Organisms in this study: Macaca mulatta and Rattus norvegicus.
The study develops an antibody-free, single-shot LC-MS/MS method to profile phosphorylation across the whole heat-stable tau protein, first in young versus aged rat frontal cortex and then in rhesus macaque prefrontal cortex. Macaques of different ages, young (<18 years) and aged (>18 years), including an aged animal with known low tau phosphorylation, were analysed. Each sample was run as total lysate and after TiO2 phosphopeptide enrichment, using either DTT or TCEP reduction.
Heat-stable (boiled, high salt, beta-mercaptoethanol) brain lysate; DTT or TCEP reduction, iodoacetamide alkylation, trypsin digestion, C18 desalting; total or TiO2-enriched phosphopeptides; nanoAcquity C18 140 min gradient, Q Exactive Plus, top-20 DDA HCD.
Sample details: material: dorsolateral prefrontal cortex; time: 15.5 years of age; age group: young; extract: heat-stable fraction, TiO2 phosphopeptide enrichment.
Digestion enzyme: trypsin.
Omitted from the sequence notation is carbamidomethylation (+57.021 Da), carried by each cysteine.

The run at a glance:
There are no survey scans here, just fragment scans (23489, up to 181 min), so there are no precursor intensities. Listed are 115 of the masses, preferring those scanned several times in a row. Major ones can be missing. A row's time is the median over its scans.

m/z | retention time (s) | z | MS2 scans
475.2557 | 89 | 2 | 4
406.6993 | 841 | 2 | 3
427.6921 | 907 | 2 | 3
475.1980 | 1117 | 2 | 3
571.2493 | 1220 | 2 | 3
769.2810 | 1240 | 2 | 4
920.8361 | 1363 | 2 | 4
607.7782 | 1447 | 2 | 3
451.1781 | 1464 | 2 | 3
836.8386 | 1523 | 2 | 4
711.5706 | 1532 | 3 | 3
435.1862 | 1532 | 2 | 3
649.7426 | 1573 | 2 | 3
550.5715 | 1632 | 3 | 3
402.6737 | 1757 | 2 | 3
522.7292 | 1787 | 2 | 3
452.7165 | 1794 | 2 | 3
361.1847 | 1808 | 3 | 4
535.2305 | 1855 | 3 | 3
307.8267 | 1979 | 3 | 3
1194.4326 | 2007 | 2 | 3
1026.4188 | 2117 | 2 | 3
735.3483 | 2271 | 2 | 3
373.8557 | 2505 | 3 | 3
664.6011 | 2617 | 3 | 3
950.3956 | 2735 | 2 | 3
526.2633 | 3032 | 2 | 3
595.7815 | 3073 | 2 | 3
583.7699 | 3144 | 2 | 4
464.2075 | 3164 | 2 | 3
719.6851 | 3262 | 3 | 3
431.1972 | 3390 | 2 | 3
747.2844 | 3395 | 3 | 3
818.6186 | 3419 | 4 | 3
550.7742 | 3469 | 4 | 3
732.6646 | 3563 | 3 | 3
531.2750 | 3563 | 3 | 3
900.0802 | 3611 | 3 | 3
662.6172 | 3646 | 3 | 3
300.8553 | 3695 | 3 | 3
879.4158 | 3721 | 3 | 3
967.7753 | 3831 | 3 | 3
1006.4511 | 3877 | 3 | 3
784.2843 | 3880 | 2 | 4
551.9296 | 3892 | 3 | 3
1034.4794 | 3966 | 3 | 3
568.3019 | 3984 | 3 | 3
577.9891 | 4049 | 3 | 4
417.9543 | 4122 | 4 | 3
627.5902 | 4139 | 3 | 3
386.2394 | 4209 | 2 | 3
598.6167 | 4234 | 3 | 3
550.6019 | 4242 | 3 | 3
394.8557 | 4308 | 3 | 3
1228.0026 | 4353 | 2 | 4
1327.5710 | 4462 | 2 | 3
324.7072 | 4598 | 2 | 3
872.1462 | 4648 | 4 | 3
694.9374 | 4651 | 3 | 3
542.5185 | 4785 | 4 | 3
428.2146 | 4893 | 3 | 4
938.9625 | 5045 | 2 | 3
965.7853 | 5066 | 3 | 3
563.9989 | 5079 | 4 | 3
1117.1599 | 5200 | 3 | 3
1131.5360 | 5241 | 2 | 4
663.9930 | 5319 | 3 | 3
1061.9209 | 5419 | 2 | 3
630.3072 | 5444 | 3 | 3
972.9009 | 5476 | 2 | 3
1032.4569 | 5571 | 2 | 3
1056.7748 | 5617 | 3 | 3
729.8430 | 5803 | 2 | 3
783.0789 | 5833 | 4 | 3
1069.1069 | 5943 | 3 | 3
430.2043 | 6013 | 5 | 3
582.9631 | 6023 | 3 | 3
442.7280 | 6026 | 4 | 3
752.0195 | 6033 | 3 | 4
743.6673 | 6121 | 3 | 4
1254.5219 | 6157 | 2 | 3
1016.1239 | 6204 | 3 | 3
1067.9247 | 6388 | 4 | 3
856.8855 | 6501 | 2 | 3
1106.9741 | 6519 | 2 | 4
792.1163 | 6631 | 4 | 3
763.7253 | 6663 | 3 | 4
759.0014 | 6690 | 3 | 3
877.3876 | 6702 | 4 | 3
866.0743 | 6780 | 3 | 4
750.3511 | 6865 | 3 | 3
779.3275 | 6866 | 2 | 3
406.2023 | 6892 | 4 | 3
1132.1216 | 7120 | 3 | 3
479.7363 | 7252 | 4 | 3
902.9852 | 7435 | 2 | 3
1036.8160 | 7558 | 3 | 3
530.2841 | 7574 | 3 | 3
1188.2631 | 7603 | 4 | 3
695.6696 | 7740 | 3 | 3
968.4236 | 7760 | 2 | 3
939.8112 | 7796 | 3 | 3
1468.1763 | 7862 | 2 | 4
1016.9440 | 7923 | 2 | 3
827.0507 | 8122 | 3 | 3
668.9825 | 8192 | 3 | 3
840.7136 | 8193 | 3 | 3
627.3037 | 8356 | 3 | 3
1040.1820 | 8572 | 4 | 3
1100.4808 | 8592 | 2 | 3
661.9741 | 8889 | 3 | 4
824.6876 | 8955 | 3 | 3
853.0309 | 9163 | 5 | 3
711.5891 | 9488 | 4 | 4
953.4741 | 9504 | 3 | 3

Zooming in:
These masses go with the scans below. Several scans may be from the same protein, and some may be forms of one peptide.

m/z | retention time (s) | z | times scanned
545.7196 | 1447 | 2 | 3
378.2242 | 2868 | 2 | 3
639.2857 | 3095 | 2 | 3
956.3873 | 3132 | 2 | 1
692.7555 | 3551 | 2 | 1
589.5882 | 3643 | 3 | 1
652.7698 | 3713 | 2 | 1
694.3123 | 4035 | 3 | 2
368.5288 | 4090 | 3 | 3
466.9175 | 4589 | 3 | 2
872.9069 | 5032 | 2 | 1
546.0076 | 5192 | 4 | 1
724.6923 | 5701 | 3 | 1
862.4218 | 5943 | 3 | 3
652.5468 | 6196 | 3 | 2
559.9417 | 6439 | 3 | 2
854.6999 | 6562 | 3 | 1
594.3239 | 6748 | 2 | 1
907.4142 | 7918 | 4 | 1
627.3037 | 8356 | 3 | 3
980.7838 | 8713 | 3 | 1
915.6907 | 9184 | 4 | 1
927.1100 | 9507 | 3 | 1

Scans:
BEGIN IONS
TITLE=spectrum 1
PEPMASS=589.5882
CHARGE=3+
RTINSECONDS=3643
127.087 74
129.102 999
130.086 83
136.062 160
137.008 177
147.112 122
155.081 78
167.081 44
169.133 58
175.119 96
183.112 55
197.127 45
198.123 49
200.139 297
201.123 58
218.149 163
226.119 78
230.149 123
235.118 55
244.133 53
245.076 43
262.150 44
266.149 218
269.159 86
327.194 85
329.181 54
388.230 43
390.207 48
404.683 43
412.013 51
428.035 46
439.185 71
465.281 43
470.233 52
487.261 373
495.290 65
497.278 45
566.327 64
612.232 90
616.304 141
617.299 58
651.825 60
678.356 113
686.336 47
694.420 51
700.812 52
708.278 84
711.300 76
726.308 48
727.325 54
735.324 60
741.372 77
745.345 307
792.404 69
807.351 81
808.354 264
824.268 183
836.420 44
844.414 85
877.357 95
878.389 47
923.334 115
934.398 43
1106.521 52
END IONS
Ion assignments: a2 = 169.133, y1 = 175.119, b2 = 197.127, y4(2+) = 244.133, y2 = 262.150, b3-H3PO4 = 266.149, y3 = 390.207, y4-NH3 = 470.233, y4 = 487.261, y5 = 616.304, y6 = 745.345, b7 = 824.268, y7 = 844.414, b8 = 923.334
Sequence: VPS[Phospho]SDEEVVEEPQSR (likely, 70%); or VPSS[Phospho]DEEVVEEPQSR (long shot, 30%)
Same sequence; the site is what is uncertain.

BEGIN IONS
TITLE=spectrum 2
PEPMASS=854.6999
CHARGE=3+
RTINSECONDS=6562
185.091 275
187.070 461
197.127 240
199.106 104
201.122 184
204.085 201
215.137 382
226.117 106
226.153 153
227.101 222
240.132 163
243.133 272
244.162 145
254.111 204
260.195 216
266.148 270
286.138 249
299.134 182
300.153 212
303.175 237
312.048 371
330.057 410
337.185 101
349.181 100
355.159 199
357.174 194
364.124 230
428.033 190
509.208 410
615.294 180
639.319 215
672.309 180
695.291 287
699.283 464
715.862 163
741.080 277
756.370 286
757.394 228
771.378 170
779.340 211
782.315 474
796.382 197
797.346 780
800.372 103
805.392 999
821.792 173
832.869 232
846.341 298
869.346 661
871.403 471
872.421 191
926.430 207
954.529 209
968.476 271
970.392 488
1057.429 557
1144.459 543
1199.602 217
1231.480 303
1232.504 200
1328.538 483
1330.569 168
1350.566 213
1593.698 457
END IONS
Ion assignments: int(PS) = 185.091, b2 = 187.070, int(PV) = 197.127, int(SL) = 201.122, int(LGD) = 286.138, b3 = 300.153, y3 = 349.181, b4 = 357.174, int(PVS[Phospho]) = 364.124, y4 = 509.208, b7 = 672.309, y5 = 695.291, y13-H3PO4(2+) = 699.283, y6 = 782.315, y15-H3PO4(2+) = 797.346, b8 = 800.372, y16-H3PO4(2+) = 832.869, y15(2+) = 846.341, y7 = 869.346, b9 = 871.403, b10 = 968.476, y8 = 970.392, y9 = 1057.429, y10 = 1144.459, y11 = 1231.480, y12 = 1328.538, y15-H3PO4 = 1593.698
Sequence: DALGDSLQAPVS[Phospho]PSSSTSSWCSSR (near certain, 99%)

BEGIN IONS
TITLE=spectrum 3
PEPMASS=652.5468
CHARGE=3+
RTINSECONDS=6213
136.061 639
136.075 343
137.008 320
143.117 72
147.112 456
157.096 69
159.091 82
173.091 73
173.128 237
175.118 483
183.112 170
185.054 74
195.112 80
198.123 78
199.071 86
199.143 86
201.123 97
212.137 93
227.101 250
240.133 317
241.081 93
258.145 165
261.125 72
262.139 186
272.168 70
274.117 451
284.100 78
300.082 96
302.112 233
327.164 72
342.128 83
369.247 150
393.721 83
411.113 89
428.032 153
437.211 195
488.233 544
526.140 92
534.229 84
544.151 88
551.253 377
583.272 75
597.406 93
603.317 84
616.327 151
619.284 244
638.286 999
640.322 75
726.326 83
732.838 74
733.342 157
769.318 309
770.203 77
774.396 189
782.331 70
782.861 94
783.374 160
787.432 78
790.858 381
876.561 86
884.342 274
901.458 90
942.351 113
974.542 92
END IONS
Ion assignments: immonium W = 159.091, y1 = 175.118, a2 = 274.117, b2-H2O = 284.100, b2 = 302.112, y3 = 437.211, y4-NH3 = 534.229, y4 = 551.253, y5 = 638.286, y6 = 769.318
Sequence: DWEDDS[Phospho]DEDMSNFDR (near certain, 99%)

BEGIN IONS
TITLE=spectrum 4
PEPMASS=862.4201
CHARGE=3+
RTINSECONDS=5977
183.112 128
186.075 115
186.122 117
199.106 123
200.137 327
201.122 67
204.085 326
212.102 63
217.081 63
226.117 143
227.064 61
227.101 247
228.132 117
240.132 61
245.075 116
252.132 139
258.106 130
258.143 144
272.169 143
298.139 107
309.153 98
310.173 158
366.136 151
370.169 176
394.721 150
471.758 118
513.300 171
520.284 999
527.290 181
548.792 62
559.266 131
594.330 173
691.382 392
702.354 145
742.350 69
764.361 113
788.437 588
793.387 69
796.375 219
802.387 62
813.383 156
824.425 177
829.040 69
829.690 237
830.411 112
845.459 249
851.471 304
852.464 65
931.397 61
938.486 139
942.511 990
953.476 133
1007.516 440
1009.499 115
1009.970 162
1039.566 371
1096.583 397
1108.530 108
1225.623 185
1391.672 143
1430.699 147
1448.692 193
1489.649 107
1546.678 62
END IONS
Ion assignments: int(LS-H2O) = 183.112, int(NL-CO) = 200.137, int(LS) = 201.122, int(PN) = 212.102, int(GPA) = 226.117, int(NL) = 228.132, int(GPP) = 252.132, b3 = 258.106, y2 = 272.169, int(GPPG) = 309.153, y8(2+) = 394.721, y10(2+) = 471.758, y11(2+) = 520.284, b5 = 527.290, y12(2+) = 548.792, y6 = 594.330, y7 = 691.382, y8 = 788.437, y9 = 845.459, b8 = 851.471, y10 = 942.511, b10-H3PO4 = 1007.516, y11 = 1039.566, y12 = 1096.583, y13 = 1225.623, b14-H3PO4 = 1391.672, b15-H3PO4 = 1448.692, b14 = 1489.649, b15 = 1546.678
Sequence: AADRLPNLSS[Phospho]PSAEGPPGPPPGPAPR (very likely, 85%); or AADRLPNLS[Phospho]SPSAEGPPGPPPGPAPR (long shot, 5%); or AADRLPNLSSPS[Phospho]AEGPPGPPPGPAPR (long shot, 5%)
Same sequence; the site is what is uncertain.

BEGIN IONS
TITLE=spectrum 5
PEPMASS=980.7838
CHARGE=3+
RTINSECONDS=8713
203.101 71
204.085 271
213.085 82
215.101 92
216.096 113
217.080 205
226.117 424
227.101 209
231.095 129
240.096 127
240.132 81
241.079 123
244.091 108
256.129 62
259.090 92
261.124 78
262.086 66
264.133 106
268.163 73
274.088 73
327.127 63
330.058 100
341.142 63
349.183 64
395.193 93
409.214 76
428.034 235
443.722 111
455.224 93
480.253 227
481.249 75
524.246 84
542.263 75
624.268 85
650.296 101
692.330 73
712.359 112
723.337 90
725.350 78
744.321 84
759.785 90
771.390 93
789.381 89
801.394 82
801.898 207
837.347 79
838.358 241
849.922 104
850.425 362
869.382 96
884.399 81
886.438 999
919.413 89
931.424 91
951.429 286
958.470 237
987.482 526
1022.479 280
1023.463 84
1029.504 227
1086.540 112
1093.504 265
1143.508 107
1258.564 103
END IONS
Ion assignments: b2 = 262.086, y7(2+) = 395.193, y3 = 409.214, y8(2+) = 443.722, int(PPPY) = 455.224, y4 = 480.253, y6 = 692.330, y7 = 789.381, y15(2+) = 801.394, y15(2+) isotope = 801.898, y16(2+) = 849.922, y16(2+) isotope = 850.425, y8 = 886.438, y9 = 987.482, y10 = 1086.540, b11-H3PO4 = 1143.508
Sequence: NM[Oxidation]TS[Phospho]PIADFPAPPPYSAVTPPPDAFSR isolated at M+1 (likely, 75%); or NM[Oxidation]T[Phospho]SPIADFPAPPPYSAVTPPPDAFSR isolated at M+1 (long shot, 10%)
Same sequence; the site is what is uncertain.

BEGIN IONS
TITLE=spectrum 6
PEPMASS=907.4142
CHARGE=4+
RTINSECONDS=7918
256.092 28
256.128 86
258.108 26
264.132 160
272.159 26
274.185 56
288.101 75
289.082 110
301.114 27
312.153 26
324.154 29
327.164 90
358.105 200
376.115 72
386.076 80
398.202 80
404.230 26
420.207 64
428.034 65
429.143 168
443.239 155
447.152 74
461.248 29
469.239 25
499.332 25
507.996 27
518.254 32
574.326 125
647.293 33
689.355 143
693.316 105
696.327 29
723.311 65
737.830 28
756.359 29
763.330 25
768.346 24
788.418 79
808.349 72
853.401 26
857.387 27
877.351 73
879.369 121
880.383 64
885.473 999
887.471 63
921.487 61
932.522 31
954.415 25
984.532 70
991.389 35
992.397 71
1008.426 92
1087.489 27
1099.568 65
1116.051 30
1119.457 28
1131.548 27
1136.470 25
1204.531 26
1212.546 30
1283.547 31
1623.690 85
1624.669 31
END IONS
Ion assignments: b2 = 289.082, int(GQD) = 301.114, int(DVP) = 312.153, b3-H2O = 358.105, b3 = 376.115, b4-H2O = 429.143, y9(2+) = 443.239, b4 = 447.152, y6 = 574.326, y7 = 689.355, y8 = 788.418, y9 = 885.473, y10 = 984.532, y11 = 1099.568
Sequence: [Acetyl]-MDSAGQDINLNS[Phospho]PNKGLLSDSM[Oxidation]TDVPVDTGVAAR (toss-up, 55%); or [Acetyl]-MDSAGQDINLNSPNKGLLS[Phospho]DSM[Oxidation]TDVPVDTGVAAR (long shot, 15%); or [Acetyl]-MDSAGQDINLNSPNKGLLSDS[Phospho]M[Oxidation]TDVPVDTGVAAR (long shot, 15%); or [Acetyl]-MDSAGQDINLNSPNKGLLSDSM[Oxidation]T[Phospho]DVPVDTGVAAR (long shot, 5%)
Same sequence; the site is what is uncertain.

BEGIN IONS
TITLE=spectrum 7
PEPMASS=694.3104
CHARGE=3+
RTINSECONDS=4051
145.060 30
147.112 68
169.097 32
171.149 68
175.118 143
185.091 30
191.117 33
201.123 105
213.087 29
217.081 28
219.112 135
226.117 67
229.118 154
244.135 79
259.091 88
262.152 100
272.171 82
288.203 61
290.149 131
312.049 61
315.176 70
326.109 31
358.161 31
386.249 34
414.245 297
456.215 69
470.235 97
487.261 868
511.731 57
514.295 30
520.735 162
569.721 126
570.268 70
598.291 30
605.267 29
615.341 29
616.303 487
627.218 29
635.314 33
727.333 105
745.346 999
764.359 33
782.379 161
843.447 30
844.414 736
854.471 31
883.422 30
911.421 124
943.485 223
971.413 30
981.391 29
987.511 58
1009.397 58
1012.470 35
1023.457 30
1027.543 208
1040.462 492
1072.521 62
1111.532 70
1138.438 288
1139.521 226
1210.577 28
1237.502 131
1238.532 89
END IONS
Ion assignments: y1 = 175.118, int(PS) = 185.091, int(EV-CO) = 201.123, int(PQ) = 226.117, int(EV) = 229.118, y4(2+) = 244.135, int(EE) = 259.091, y2 = 262.152, b3 = 315.176, int(EEV) = 358.161, a4 = 386.249, b4 = 414.245, b9-H3PO4(2+) = 456.215, y4-NH3 = 470.235, y4 = 487.261, b10-H3PO4(2+) = 520.735, b10(2+) = 569.721, b11-H3PO4(2+) = 570.268, y5-H2O = 598.291, y5 = 616.303, y6-H2O = 727.333, y6 = 745.346, b8-H3PO4 = 782.379, y7 = 844.414, b9-H3PO4 = 911.421, y8 = 943.485, b9 = 1009.397, b10-H3PO4 = 1040.462, y9 = 1072.521, b10 = 1138.438, b11-H3PO4 = 1139.521, b11 = 1237.502
Sequence: ASRVPSS[Phospho]DEEVVEEPQSR (toss-up, 55%); or ASRVPS[Phospho]SDEEVVEEPQSR (toss-up, 45%)
Same sequence; the site is what is uncertain.

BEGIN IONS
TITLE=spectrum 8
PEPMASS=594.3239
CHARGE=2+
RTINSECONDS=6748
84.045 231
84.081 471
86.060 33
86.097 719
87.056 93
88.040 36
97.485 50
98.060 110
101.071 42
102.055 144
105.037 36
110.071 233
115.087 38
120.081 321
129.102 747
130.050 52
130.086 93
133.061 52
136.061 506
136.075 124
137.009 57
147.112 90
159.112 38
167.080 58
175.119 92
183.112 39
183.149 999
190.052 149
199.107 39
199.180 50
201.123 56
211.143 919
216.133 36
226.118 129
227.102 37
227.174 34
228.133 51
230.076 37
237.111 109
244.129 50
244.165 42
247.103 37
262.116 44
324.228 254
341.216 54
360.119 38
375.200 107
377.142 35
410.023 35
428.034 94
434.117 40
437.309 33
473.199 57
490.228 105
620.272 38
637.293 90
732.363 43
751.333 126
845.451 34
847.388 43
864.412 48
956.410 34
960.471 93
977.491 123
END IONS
Ion assignments: immonium K-NH3 = 84.081, immonium L/I = 86.097, immonium N = 87.056, immonium D = 88.040, immonium F = 120.081, y1 = 133.061, a2 = 183.149, int(II-CO) = 199.180, b2 = 211.143, int(DK-CO) = 216.133, int(II) = 227.174, int(LN) = 228.133, y2-NH3 = 230.076, int(DK) = 244.129, y2 = 247.103, int(NF) = 262.116, b3 = 324.228, int(ILN) = 341.216, y3 = 375.200, int(NFD) = 377.142, b4 = 437.309, y4-NH3 = 473.199, y4 = 490.228, y5-NH3 = 620.272, y5 = 637.293, y6 = 751.333, y7-NH3 = 847.388, y7 = 864.412, y8-NH3 = 960.471, y8 = 977.491
Sequence: PIILNFDKNN (near certain, 99%)

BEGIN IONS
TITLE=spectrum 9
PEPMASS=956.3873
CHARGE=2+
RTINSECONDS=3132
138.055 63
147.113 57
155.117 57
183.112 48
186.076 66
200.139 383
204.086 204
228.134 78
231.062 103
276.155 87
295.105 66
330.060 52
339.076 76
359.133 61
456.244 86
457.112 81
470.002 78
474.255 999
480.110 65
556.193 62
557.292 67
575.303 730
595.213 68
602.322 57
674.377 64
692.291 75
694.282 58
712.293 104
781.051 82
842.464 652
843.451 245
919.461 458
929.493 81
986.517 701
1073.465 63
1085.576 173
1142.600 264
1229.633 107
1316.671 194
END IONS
Ion assignments: y1 = 147.113, y2 = 276.155, y4-H2O = 456.244, y4 = 474.255, y5-H2O = 557.292, y5 = 575.303, y6 = 674.377, y8 = 842.464, y9 = 929.493, y10 = 986.517, y11 = 1085.576, y12 = 1142.600, y13 = 1229.633, y14 = 1316.671
Sequence: SS[Phospho]S[Phospho]SSSSGVGSPAVTPTEK (long shot, 15%); or SS[Phospho]SS[Phospho]SSSGVGSPAVTPTEK (long shot, 10%); or SSS[Phospho]S[Phospho]SSSGVGSPAVTPTEK (long shot, 10%); or SS[Phospho]SSS[Phospho]SSGVGSPAVTPTEK (long shot, 10%)
Same sequence; the site is what is uncertain.

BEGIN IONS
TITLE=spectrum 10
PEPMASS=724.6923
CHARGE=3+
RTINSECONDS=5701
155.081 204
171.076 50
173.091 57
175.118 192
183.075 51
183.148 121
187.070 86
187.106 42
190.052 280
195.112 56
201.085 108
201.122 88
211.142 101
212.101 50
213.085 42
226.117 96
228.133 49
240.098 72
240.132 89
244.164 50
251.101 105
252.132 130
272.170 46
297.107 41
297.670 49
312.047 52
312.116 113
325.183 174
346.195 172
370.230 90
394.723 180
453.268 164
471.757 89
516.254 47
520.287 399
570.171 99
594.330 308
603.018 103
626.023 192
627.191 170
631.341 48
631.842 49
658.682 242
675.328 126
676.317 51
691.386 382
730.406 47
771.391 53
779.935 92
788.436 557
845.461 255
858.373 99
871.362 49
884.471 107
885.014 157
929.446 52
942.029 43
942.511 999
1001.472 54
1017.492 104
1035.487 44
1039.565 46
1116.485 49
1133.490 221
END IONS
Compared with scan 4, this peptide measures about 413.18 Da lighter. Shared peaks include scan 4's y7, y8, y8(2+), y9, y10, y10(2+), y11 and y11(2+). Moved by the same mass: that scan's b15 to 1133.490 (b11 here).
Ion assignments: int(GP) = 155.081, int(AE-CO) = 173.091, y1 = 175.118, int(AE-H2O) = 183.075, a2 = 183.148, int(EG) = 187.070, int(PP) = 195.112, int(AE) = 201.085, int(LS) = 201.122, b2 = 211.142, int(PN) = 212.101, int(GPA) = 226.117, int(NL) = 228.133, int(GPP) = 252.132, y2 = 272.170, y6(2+) = 297.670, b3 = 325.183, y7(2+) = 346.195, y8(2+) = 394.723, y10(2+) = 471.757, y11(2+) = 520.287, y6 = 594.330, y7 = 691.386, y8 = 788.436, y9 = 845.461, b8-H2O = 858.373, y10 = 942.511, b11-H3PO4 = 1035.487, y11 = 1039.565, b11 = 1133.490
Sequence: LPNLSS[Phospho]PSAEGPPGPPPGPAPR (likely, 65%); or LPNLS[Phospho]SPSAEGPPGPPPGPAPR (long shot, 15%); or LPNLSSPS[Phospho]AEGPPGPPPGPAPR (long shot, 10%)
Same sequence; the site is what is uncertain.

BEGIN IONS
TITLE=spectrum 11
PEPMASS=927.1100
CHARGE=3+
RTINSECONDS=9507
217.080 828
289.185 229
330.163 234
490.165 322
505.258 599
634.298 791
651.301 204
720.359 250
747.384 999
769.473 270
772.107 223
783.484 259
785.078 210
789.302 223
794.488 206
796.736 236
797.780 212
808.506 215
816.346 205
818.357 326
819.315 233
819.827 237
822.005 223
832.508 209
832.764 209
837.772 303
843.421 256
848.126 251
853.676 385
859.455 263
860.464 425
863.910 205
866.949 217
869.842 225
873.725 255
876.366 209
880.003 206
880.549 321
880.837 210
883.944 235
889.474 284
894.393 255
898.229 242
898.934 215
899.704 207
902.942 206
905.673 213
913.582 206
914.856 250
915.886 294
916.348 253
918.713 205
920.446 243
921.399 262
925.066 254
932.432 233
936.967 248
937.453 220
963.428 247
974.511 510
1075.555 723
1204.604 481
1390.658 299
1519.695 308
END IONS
Ion assignments: b2 = 217.080, y3 = 289.185, b3 = 330.163, int(PS[Phospho]PQ) = 490.165, y5 = 505.258, y6 = 634.298, y7 = 747.384, b7 = 819.315, y8 = 860.464, y17(2+) = 937.453, y9 = 974.511, y10 = 1075.555, y11 = 1204.604, y13 = 1390.658, y14 = 1519.695
Sequence: SEIPS[Phospho]PQSQLLEDAETNLLESEAAK (likely, 80%); or SEIPSPQS[Phospho]QLLEDAETNLLESEAAK (long shot, 5%)
Same sequence; the site is what is uncertain.

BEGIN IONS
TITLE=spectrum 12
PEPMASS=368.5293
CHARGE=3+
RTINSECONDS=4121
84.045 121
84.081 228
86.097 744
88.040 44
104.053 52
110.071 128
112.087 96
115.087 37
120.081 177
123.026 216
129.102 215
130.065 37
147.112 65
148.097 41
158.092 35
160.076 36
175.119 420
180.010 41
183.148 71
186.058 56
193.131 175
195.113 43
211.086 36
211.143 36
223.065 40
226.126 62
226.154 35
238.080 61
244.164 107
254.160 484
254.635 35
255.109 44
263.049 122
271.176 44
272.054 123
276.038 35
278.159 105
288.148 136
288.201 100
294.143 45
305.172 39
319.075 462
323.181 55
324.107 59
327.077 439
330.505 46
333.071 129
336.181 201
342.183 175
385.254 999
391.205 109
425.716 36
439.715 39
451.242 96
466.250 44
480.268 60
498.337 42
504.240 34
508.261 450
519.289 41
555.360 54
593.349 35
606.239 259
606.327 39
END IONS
Ion assignments: immonium Q-NH3 = 84.045, immonium L/I = 86.097, immonium R-NH3 = 112.087, y1-NH3 = 158.092, y1 = 175.119, int(LP-CO) = 183.148, y3(2+) = 193.131, int(LP) = 211.143, b4-H3PO4(2+) = 226.126, b2 = 254.160, b5-H3PO4(2+) = 254.635, y2-NH3 = 271.176, y2 = 288.201, b3-H3PO4 = 323.181, y3 = 385.254, y7(2+) = 425.716, b4-H3PO4 = 451.242, y4 = 498.337, b5-H3PO4 = 508.261, y5 = 555.360, b5 = 606.239
Sequence: RPS[Phospho]QGLPIR (near certain, 99%)

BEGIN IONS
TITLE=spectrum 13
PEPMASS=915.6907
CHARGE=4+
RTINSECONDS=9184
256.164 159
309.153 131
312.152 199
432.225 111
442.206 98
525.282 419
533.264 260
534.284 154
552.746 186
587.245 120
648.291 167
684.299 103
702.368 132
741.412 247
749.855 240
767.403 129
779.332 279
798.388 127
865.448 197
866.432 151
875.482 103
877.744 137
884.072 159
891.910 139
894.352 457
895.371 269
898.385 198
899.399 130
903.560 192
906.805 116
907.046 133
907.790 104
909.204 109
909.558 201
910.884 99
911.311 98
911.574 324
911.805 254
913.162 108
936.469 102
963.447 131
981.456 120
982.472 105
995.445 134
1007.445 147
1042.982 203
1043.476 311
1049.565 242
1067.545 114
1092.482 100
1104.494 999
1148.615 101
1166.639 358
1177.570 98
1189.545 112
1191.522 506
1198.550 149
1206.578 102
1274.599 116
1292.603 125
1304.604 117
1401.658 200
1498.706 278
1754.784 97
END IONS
Ion assignments: b3 = 256.164, int(VPD) = 312.152, y3 = 432.225, b10-H2O(2+) = 525.282, y4 = 533.264, b10(2+) = 534.284, y9(2+) = 552.746, y5 = 648.291, b7 = 741.412, y13(2+) = 749.855, y6 = 779.332, y7 = 894.352, y8 = 1007.445, y19-H3PO4(2+) = 1042.982, y19-H3PO4(2+) isotope = 1043.476, b10-H2O = 1049.565, b10 = 1067.545, y9 = 1104.494, b11-H2O = 1148.615, b11 = 1166.639, y10 = 1191.522, y22-H3PO4(2+) = 1198.550, y11 = 1304.604, y12 = 1401.658, y13 = 1498.706
Sequence: LAALKDEPQTVPDVPSFGES[Phospho]PPLSPIDMDTQER (toss-up, 55%); or LAALKDEPQTVPDVPS[Phospho]FGESPPLSPIDMDTQER (long shot, 30%)
Same sequence; the site is what is uncertain.

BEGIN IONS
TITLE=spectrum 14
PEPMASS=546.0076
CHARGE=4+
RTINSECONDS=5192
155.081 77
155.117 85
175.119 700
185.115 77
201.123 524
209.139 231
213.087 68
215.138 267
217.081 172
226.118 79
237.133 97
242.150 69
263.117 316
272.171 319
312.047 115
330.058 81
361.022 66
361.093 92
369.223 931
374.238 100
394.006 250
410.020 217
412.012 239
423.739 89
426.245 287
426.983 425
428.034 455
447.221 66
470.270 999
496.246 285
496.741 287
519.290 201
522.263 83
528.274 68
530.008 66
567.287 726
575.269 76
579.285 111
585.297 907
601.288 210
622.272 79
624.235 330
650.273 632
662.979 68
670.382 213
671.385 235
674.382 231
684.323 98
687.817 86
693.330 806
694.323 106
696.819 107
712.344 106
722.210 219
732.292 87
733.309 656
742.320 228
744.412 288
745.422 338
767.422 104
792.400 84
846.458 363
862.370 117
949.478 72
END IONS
Ion assignments: int(GP) = 155.081, y1 = 175.119, y3(2+) = 185.115, int(SI) = 201.123, int(DT) = 217.081, y2 = 272.171, y3 = 369.223, y4 = 470.270, y5-H2O = 567.287, y5 = 585.297, b13-H3PO4(2+) = 601.288, b7-H3PO4 = 624.235, b13(2+) = 650.273, b15-H3PO4(2+) = 693.330, b7 = 722.210, b15-H2O(2+) = 733.309, b15(2+) = 742.320
Sequence: SGGDTHS[Phospho]PPRGLGPSIDTPPR (toss-up, 45%); or SGGDT[Phospho]HSPPRGLGPSIDTPPR (long shot, 25%); or S[Phospho]GGDTHSPPRGLGPSIDTPPR (long shot, 20%)
Same sequence; the site is what is uncertain.

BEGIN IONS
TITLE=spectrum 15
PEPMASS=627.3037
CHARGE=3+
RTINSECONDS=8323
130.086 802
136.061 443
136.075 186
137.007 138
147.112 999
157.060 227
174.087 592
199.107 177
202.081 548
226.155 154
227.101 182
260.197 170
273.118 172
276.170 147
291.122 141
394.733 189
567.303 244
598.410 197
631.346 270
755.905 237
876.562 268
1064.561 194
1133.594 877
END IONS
Ion assignments: y1-NH3 = 130.086, y1 = 147.112, a2 = 174.087, b2 = 202.081, y2 = 260.197, b3 = 273.118, int(FK) = 276.170, y7(2+) = 394.733, y10-H3PO4(2+) = 567.303, y11-H3PO4(2+) = 631.346, y9 = 1064.561, y10-H3PO4 = 1133.594
Sequence: NSATFKS[Phospho]FEDRVGTIK (very likely, 95%)

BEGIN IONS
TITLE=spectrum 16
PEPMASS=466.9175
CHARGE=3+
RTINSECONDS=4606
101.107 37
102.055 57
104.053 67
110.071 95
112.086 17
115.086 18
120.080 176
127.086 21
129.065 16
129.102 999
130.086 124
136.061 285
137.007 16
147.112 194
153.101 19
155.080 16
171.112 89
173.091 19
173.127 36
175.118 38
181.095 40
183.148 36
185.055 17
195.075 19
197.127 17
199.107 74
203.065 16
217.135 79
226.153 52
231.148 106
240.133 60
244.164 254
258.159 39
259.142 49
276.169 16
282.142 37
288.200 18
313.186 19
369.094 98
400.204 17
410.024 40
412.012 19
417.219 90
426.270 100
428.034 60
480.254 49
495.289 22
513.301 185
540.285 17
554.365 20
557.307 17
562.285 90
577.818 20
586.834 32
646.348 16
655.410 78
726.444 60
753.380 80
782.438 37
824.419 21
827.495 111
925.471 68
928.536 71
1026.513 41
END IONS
Ion assignments: a1 = 101.107, immonium F = 120.080, y1-H2O = 129.102, y1-NH3 = 130.086, y1 = 147.112, y2-H2O = 226.153, y2 = 244.164, b2-H2O = 258.159, b2-NH3 = 259.142, b2 = 276.169, y3-H3PO4 = 313.186, y4-H3PO4 = 426.270, y10-H3PO4(2+) = 513.301, y5-H3PO4 = 554.365, b5-H2O = 557.307, y10(2+) = 562.285, b11-H3PO4(2+) = 577.818, y11-H3PO4(2+) = 586.834, b6 = 646.348, y6-H3PO4 = 655.410, y7-H3PO4 = 726.444, y6 = 753.380, y7 = 824.419, y8-H3PO4 = 827.495, y8 = 925.471, y9-H3PO4 = 928.536, y9 = 1026.513
Sequence: KFPTTATKIS[Phospho]PK (near certain, 99%)

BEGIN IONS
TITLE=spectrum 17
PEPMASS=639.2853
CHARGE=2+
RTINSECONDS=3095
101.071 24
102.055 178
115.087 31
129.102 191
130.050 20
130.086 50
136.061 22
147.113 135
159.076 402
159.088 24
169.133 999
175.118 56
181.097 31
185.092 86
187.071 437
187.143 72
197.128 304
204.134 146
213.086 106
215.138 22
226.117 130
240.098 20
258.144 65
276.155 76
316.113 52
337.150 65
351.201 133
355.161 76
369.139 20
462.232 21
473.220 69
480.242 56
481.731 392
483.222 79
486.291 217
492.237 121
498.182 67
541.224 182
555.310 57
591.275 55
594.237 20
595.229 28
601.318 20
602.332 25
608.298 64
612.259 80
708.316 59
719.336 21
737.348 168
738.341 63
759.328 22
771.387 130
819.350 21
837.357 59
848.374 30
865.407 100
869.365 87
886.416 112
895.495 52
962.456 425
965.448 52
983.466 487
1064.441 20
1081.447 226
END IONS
Ion assignments: immonium Q = 101.071, immonium E = 102.055, y1-H2O = 129.102, y1-NH3 = 130.086, y1 = 147.113, a2 = 159.076, b2 = 187.071, y2 = 204.134, b3 = 316.113, int(EPQ-H2O) = 337.150, y3 = 351.201, int(EPQ) = 355.161, y4-H2O = 462.232, y8-NH3(2+) = 473.220, y4 = 480.242, y8(2+) = 481.731, int(PQEQ) = 483.222, b5 = 541.224, y5-NH3 = 591.275, y5 = 608.298, int(PQEQE) = 612.259, y6-H2O = 719.336, y6 = 737.348, int(PQEQEF) = 759.328, y7-NH3 = 848.374, y7 = 865.407, y8 = 962.456
Sequence: DAEPQEQEFGK (near certain, 99%)

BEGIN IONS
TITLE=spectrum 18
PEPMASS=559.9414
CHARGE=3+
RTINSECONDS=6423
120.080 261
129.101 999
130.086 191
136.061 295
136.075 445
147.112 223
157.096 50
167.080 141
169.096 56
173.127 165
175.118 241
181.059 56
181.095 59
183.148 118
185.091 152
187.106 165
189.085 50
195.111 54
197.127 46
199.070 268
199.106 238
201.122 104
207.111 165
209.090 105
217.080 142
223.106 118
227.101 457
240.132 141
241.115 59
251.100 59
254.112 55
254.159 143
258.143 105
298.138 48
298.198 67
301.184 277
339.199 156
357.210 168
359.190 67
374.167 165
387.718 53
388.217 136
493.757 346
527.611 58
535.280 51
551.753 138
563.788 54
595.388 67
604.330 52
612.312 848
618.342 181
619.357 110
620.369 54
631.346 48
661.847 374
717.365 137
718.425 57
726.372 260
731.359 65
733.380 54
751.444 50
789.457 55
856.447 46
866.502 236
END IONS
Ion assignments: y1 = 175.118, b2-H2O = 240.132, b2-NH3 = 241.115, b2 = 258.143, b3-H2O = 339.199, b3 = 357.210, y6(2+) = 387.718, y8(2+) = 493.757, y10-H3PO4(2+) = 563.788, y11-H3PO4(2+) = 612.312, y5 = 618.342, y12-H3PO4(2+) = 661.847, y13-H3PO4(2+) = 726.372
Sequence: KEVPAS[Phospho]PDRLWGSR (near certain, 99%)

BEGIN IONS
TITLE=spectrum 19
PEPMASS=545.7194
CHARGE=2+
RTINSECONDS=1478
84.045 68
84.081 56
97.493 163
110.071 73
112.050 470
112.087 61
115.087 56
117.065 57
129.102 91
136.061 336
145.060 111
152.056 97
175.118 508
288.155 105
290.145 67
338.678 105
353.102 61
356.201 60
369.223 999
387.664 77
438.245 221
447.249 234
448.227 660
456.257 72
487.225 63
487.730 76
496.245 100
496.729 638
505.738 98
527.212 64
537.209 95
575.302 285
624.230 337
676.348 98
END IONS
Ion assignments: immonium H = 110.071, immonium R-NH3 = 112.087, a2 = 117.065, b2 = 145.060, y1 = 175.118, y5-H3PO4(2+) = 288.155, y6-H3PO4(2+) = 338.678, y3 = 369.223, y6(2+) = 387.664, y4-H3PO4 = 438.245, precursor-H3PO4(2+) = 496.729, precursor-NH3(2+) = 537.209, y5-H3PO4 = 575.302, b7-H3PO4 = 624.230, y6-H3PO4 = 676.348
Sequence: SGGDTHS[Phospho]PPR (near certain, 98%)

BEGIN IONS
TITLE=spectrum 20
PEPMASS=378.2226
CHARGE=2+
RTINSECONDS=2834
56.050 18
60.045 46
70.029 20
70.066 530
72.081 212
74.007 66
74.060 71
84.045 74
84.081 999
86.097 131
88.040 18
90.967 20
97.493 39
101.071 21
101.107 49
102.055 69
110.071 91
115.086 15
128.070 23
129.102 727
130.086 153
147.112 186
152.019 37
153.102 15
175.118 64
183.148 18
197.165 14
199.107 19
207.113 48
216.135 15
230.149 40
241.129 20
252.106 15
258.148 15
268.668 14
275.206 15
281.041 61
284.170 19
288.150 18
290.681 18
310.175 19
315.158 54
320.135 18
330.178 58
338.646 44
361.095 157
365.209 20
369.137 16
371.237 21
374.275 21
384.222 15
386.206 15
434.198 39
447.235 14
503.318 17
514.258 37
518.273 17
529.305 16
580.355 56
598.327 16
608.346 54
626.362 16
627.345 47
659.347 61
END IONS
Ion assignments: nothing assigned
Sequence: not identified

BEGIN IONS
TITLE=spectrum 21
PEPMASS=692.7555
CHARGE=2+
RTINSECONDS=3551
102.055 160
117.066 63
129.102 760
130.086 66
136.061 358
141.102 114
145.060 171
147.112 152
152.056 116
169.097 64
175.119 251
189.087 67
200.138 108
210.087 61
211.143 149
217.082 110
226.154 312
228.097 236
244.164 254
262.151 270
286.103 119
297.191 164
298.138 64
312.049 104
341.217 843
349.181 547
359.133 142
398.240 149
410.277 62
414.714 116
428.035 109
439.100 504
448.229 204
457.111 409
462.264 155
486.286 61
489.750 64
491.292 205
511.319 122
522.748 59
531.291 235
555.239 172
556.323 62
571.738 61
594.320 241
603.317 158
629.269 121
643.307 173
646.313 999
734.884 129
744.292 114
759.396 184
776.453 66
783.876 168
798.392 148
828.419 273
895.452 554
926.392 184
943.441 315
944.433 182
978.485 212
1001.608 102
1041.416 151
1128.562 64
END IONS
Ion assignments: a2 = 117.066, b2 = 145.060, y1 = 175.119, b3-H2O = 228.097, y2 = 262.151, y3 = 349.181, y4 = 462.264, y5-H3PO4 = 531.291, y10-H3PO4(2+) = 571.738, y5 = 629.269, y6-H3PO4 = 646.313, y6 = 744.292, y7-H3PO4 = 759.396, y8-H3PO4 = 926.392, y9-H3PO4 = 1041.416
Sequence: GSTDS[Phospho]LDS[Phospho]LSSR (very likely, 95%)

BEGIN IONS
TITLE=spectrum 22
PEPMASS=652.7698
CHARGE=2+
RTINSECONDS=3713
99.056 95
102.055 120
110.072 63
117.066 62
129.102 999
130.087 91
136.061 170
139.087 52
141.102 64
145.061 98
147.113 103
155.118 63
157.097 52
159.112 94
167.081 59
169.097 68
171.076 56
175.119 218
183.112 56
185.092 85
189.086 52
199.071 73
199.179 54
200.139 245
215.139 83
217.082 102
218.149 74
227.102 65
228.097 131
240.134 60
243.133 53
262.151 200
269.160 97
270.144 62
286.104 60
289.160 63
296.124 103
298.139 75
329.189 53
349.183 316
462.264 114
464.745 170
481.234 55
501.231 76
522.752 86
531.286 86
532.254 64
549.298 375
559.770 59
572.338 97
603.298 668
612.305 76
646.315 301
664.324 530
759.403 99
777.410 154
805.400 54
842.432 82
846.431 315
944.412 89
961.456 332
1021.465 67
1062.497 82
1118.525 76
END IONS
Relative to scan 21, the neutral mass is about 79.97 Da lighter. Shared peaks include that scan's b2, y1, y2, y3 and y4. Moved by the same mass: that scan's y5 to 549.298, y6 to 664.324.
Ion assignments: a2 = 117.066, b2 = 145.061, int(ST-H2O) = 171.076, y1 = 175.119, int(ST) = 189.086, int(TD-H2O) = 199.071, int(TD) = 217.082, b3-H2O = 228.097, y2 = 262.151, y3 = 349.183, y4 = 462.264, y9-H3PO4(2+) = 481.234, y5-H2O = 531.286, y5 = 549.298, y6-H2O = 646.315, y6 = 664.324, y7-H2O = 759.403, y7 = 777.410, y8-H3PO4 = 846.431, y8 = 944.412, y9-H3PO4 = 961.456, y10-H3PO4 = 1062.497
Sequence: GSTDS[Phospho]LDSLSSR (near certain, 99%)

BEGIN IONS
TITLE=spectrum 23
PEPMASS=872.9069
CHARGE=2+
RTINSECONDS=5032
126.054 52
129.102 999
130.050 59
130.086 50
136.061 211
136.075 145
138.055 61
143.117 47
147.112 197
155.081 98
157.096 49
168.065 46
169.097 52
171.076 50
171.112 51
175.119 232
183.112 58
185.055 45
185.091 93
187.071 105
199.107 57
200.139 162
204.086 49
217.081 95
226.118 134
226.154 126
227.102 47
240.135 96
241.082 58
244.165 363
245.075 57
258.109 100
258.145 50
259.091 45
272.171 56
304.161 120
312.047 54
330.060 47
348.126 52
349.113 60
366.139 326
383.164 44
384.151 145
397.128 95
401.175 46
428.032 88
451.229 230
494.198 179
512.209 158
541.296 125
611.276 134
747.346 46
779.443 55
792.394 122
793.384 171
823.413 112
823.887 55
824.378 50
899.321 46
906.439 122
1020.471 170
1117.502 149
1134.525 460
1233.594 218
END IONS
Ion assignments: y1 = 175.119, y2 = 304.161, b4-H2O = 366.139, b4 = 384.151, int(NGTQ) = 401.175, y3 = 451.229, b5-H2O = 494.198, b5 = 512.209, b6 = 611.276, y6 = 792.394, y7 = 906.439, y9-NH3 = 1117.502, y9 = 1134.525, y10 = 1233.594
Sequence: [Gln->pyro-Glu]-QNGTQVNNNNNIFER (near certain, 99%)

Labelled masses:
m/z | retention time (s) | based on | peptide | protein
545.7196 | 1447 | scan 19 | SGGDTHS[Phospho]PPR | SRGAP3
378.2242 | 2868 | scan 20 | unlabelled | -
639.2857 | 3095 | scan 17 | DAEPQEQEFGK | 182 kDa tankyrase-1-binding protein (G7NDB3)
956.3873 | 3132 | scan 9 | SS[Phospho]S[Phospho]SSSSGVGSPAVTPTEK (only a guess) | SRGAP3, if the peptide is right
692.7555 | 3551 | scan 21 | GSTDS[Phospho]LDS[Phospho]LSSR | PPP1R9A
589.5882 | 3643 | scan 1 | VPS[Phospho]SDEEVVEEPQSR (site uncertain) | 182 kDa tankyrase-1-binding protein (G7NDB3)
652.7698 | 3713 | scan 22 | GSTDS[Phospho]LDSLSSR | PPP1R9A
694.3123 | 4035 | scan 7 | ASRVPSS[Phospho]DEEVVEEPQSR (site uncertain) | 182 kDa tankyrase-1-binding protein (G7NDB3)
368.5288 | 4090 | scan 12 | RPS[Phospho]QGLPIR | 182 kDa tankyrase-1-binding protein (G7NDB3)
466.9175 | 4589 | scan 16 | KFPTTATKIS[Phospho]PK | PPP1R12A
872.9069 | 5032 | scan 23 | [Gln->pyro-Glu]-QNGTQVNNNNNIFER | PPP1R9A
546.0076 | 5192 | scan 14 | SGGDTHS[Phospho]PPRGLGPSIDTPPR (site uncertain) | SRGAP3
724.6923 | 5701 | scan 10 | LPNLSS[Phospho]PSAEGPPGPPPGPAPR (site uncertain) | TOM1
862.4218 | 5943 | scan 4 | AADRLPNLSS[Phospho]PSAEGPPGPPPGPAPR (site uncertain) | TOM1
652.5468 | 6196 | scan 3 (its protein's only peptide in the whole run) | DWEDDS[Phospho]DEDMSNFDR | Ptges3 (rests on one peptide)
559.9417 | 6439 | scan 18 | KEVPAS[Phospho]PDRLWGSR | 182 kDa tankyrase-1-binding protein (G7NDB3)
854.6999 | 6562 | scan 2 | DALGDSLQAPVS[Phospho]PSSSTSSWCSSR | PALM2AKAP2
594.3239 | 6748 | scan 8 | PIILNFDKNN | PrdX deacylase domain-containing protein 1 (F6QKH0)
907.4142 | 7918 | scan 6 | [Acetyl]-MDSAGQDINLNS[Phospho]PNKGLLSDSM[Oxidation]TDVPVDTGVAAR (site uncertain) | Tumor protein D54 (A0A8J8XTN6)
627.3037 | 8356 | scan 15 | NSATFKS[Phospho]FEDRVGTIK | Tumor protein D54 (A0A8J8XTN6)
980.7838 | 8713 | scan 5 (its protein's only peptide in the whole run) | NM[Oxidation]TS[Phospho]PIADFPAPPPYSAVTPPPDAFSR isolated at M+1 (site uncertain) | SYNPO2 (rests on one peptide)
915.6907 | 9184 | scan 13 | LAALKDEPQTVPDVPSFGES[Phospho]PPLSPIDMDTQER (site uncertain) | JUND
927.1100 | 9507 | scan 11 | SEIPS[Phospho]PQSQLLEDAETNLLESEAAK (site uncertain) | PPP1R9A

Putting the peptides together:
- Scans 1, 7, 12, 17 and 18: 5 peptides of 182 kDa tankyrase-1-binding protein (EGK_06231, G7NDB3). These scans cover residues 173-186, 946-956, 1545-1553 and 1617-1634 of its 1731 residues.
- Scans 4 and 10: 2 peptides of Target of myb1 membrane trafficking protein (TOM1, F6QK45). These scans cover residues 504-529 of its 543 residues.
- Scans 6 and 15: 2 peptides of Tumor protein D54 (EGK_02172, A0A8J8XTN6). These scans cover residues 1-34 and 183-198 of its 229 residues.
- Scans 11, 21, 22 and 23: 3 peptides of Neurabin-1 (PPP1R9A, H9FWV4). These scans cover residues 183-194, 334-358 and 823-837 of its 1319 residues.
- Scans 14 and 19: 2 peptides of SLIT-ROBO Rho GTPase activating protein 3 (SRGAP3, F7HDV0). These scans cover residues 873-893 of its 1104 residues. Scan 9 may belong here too.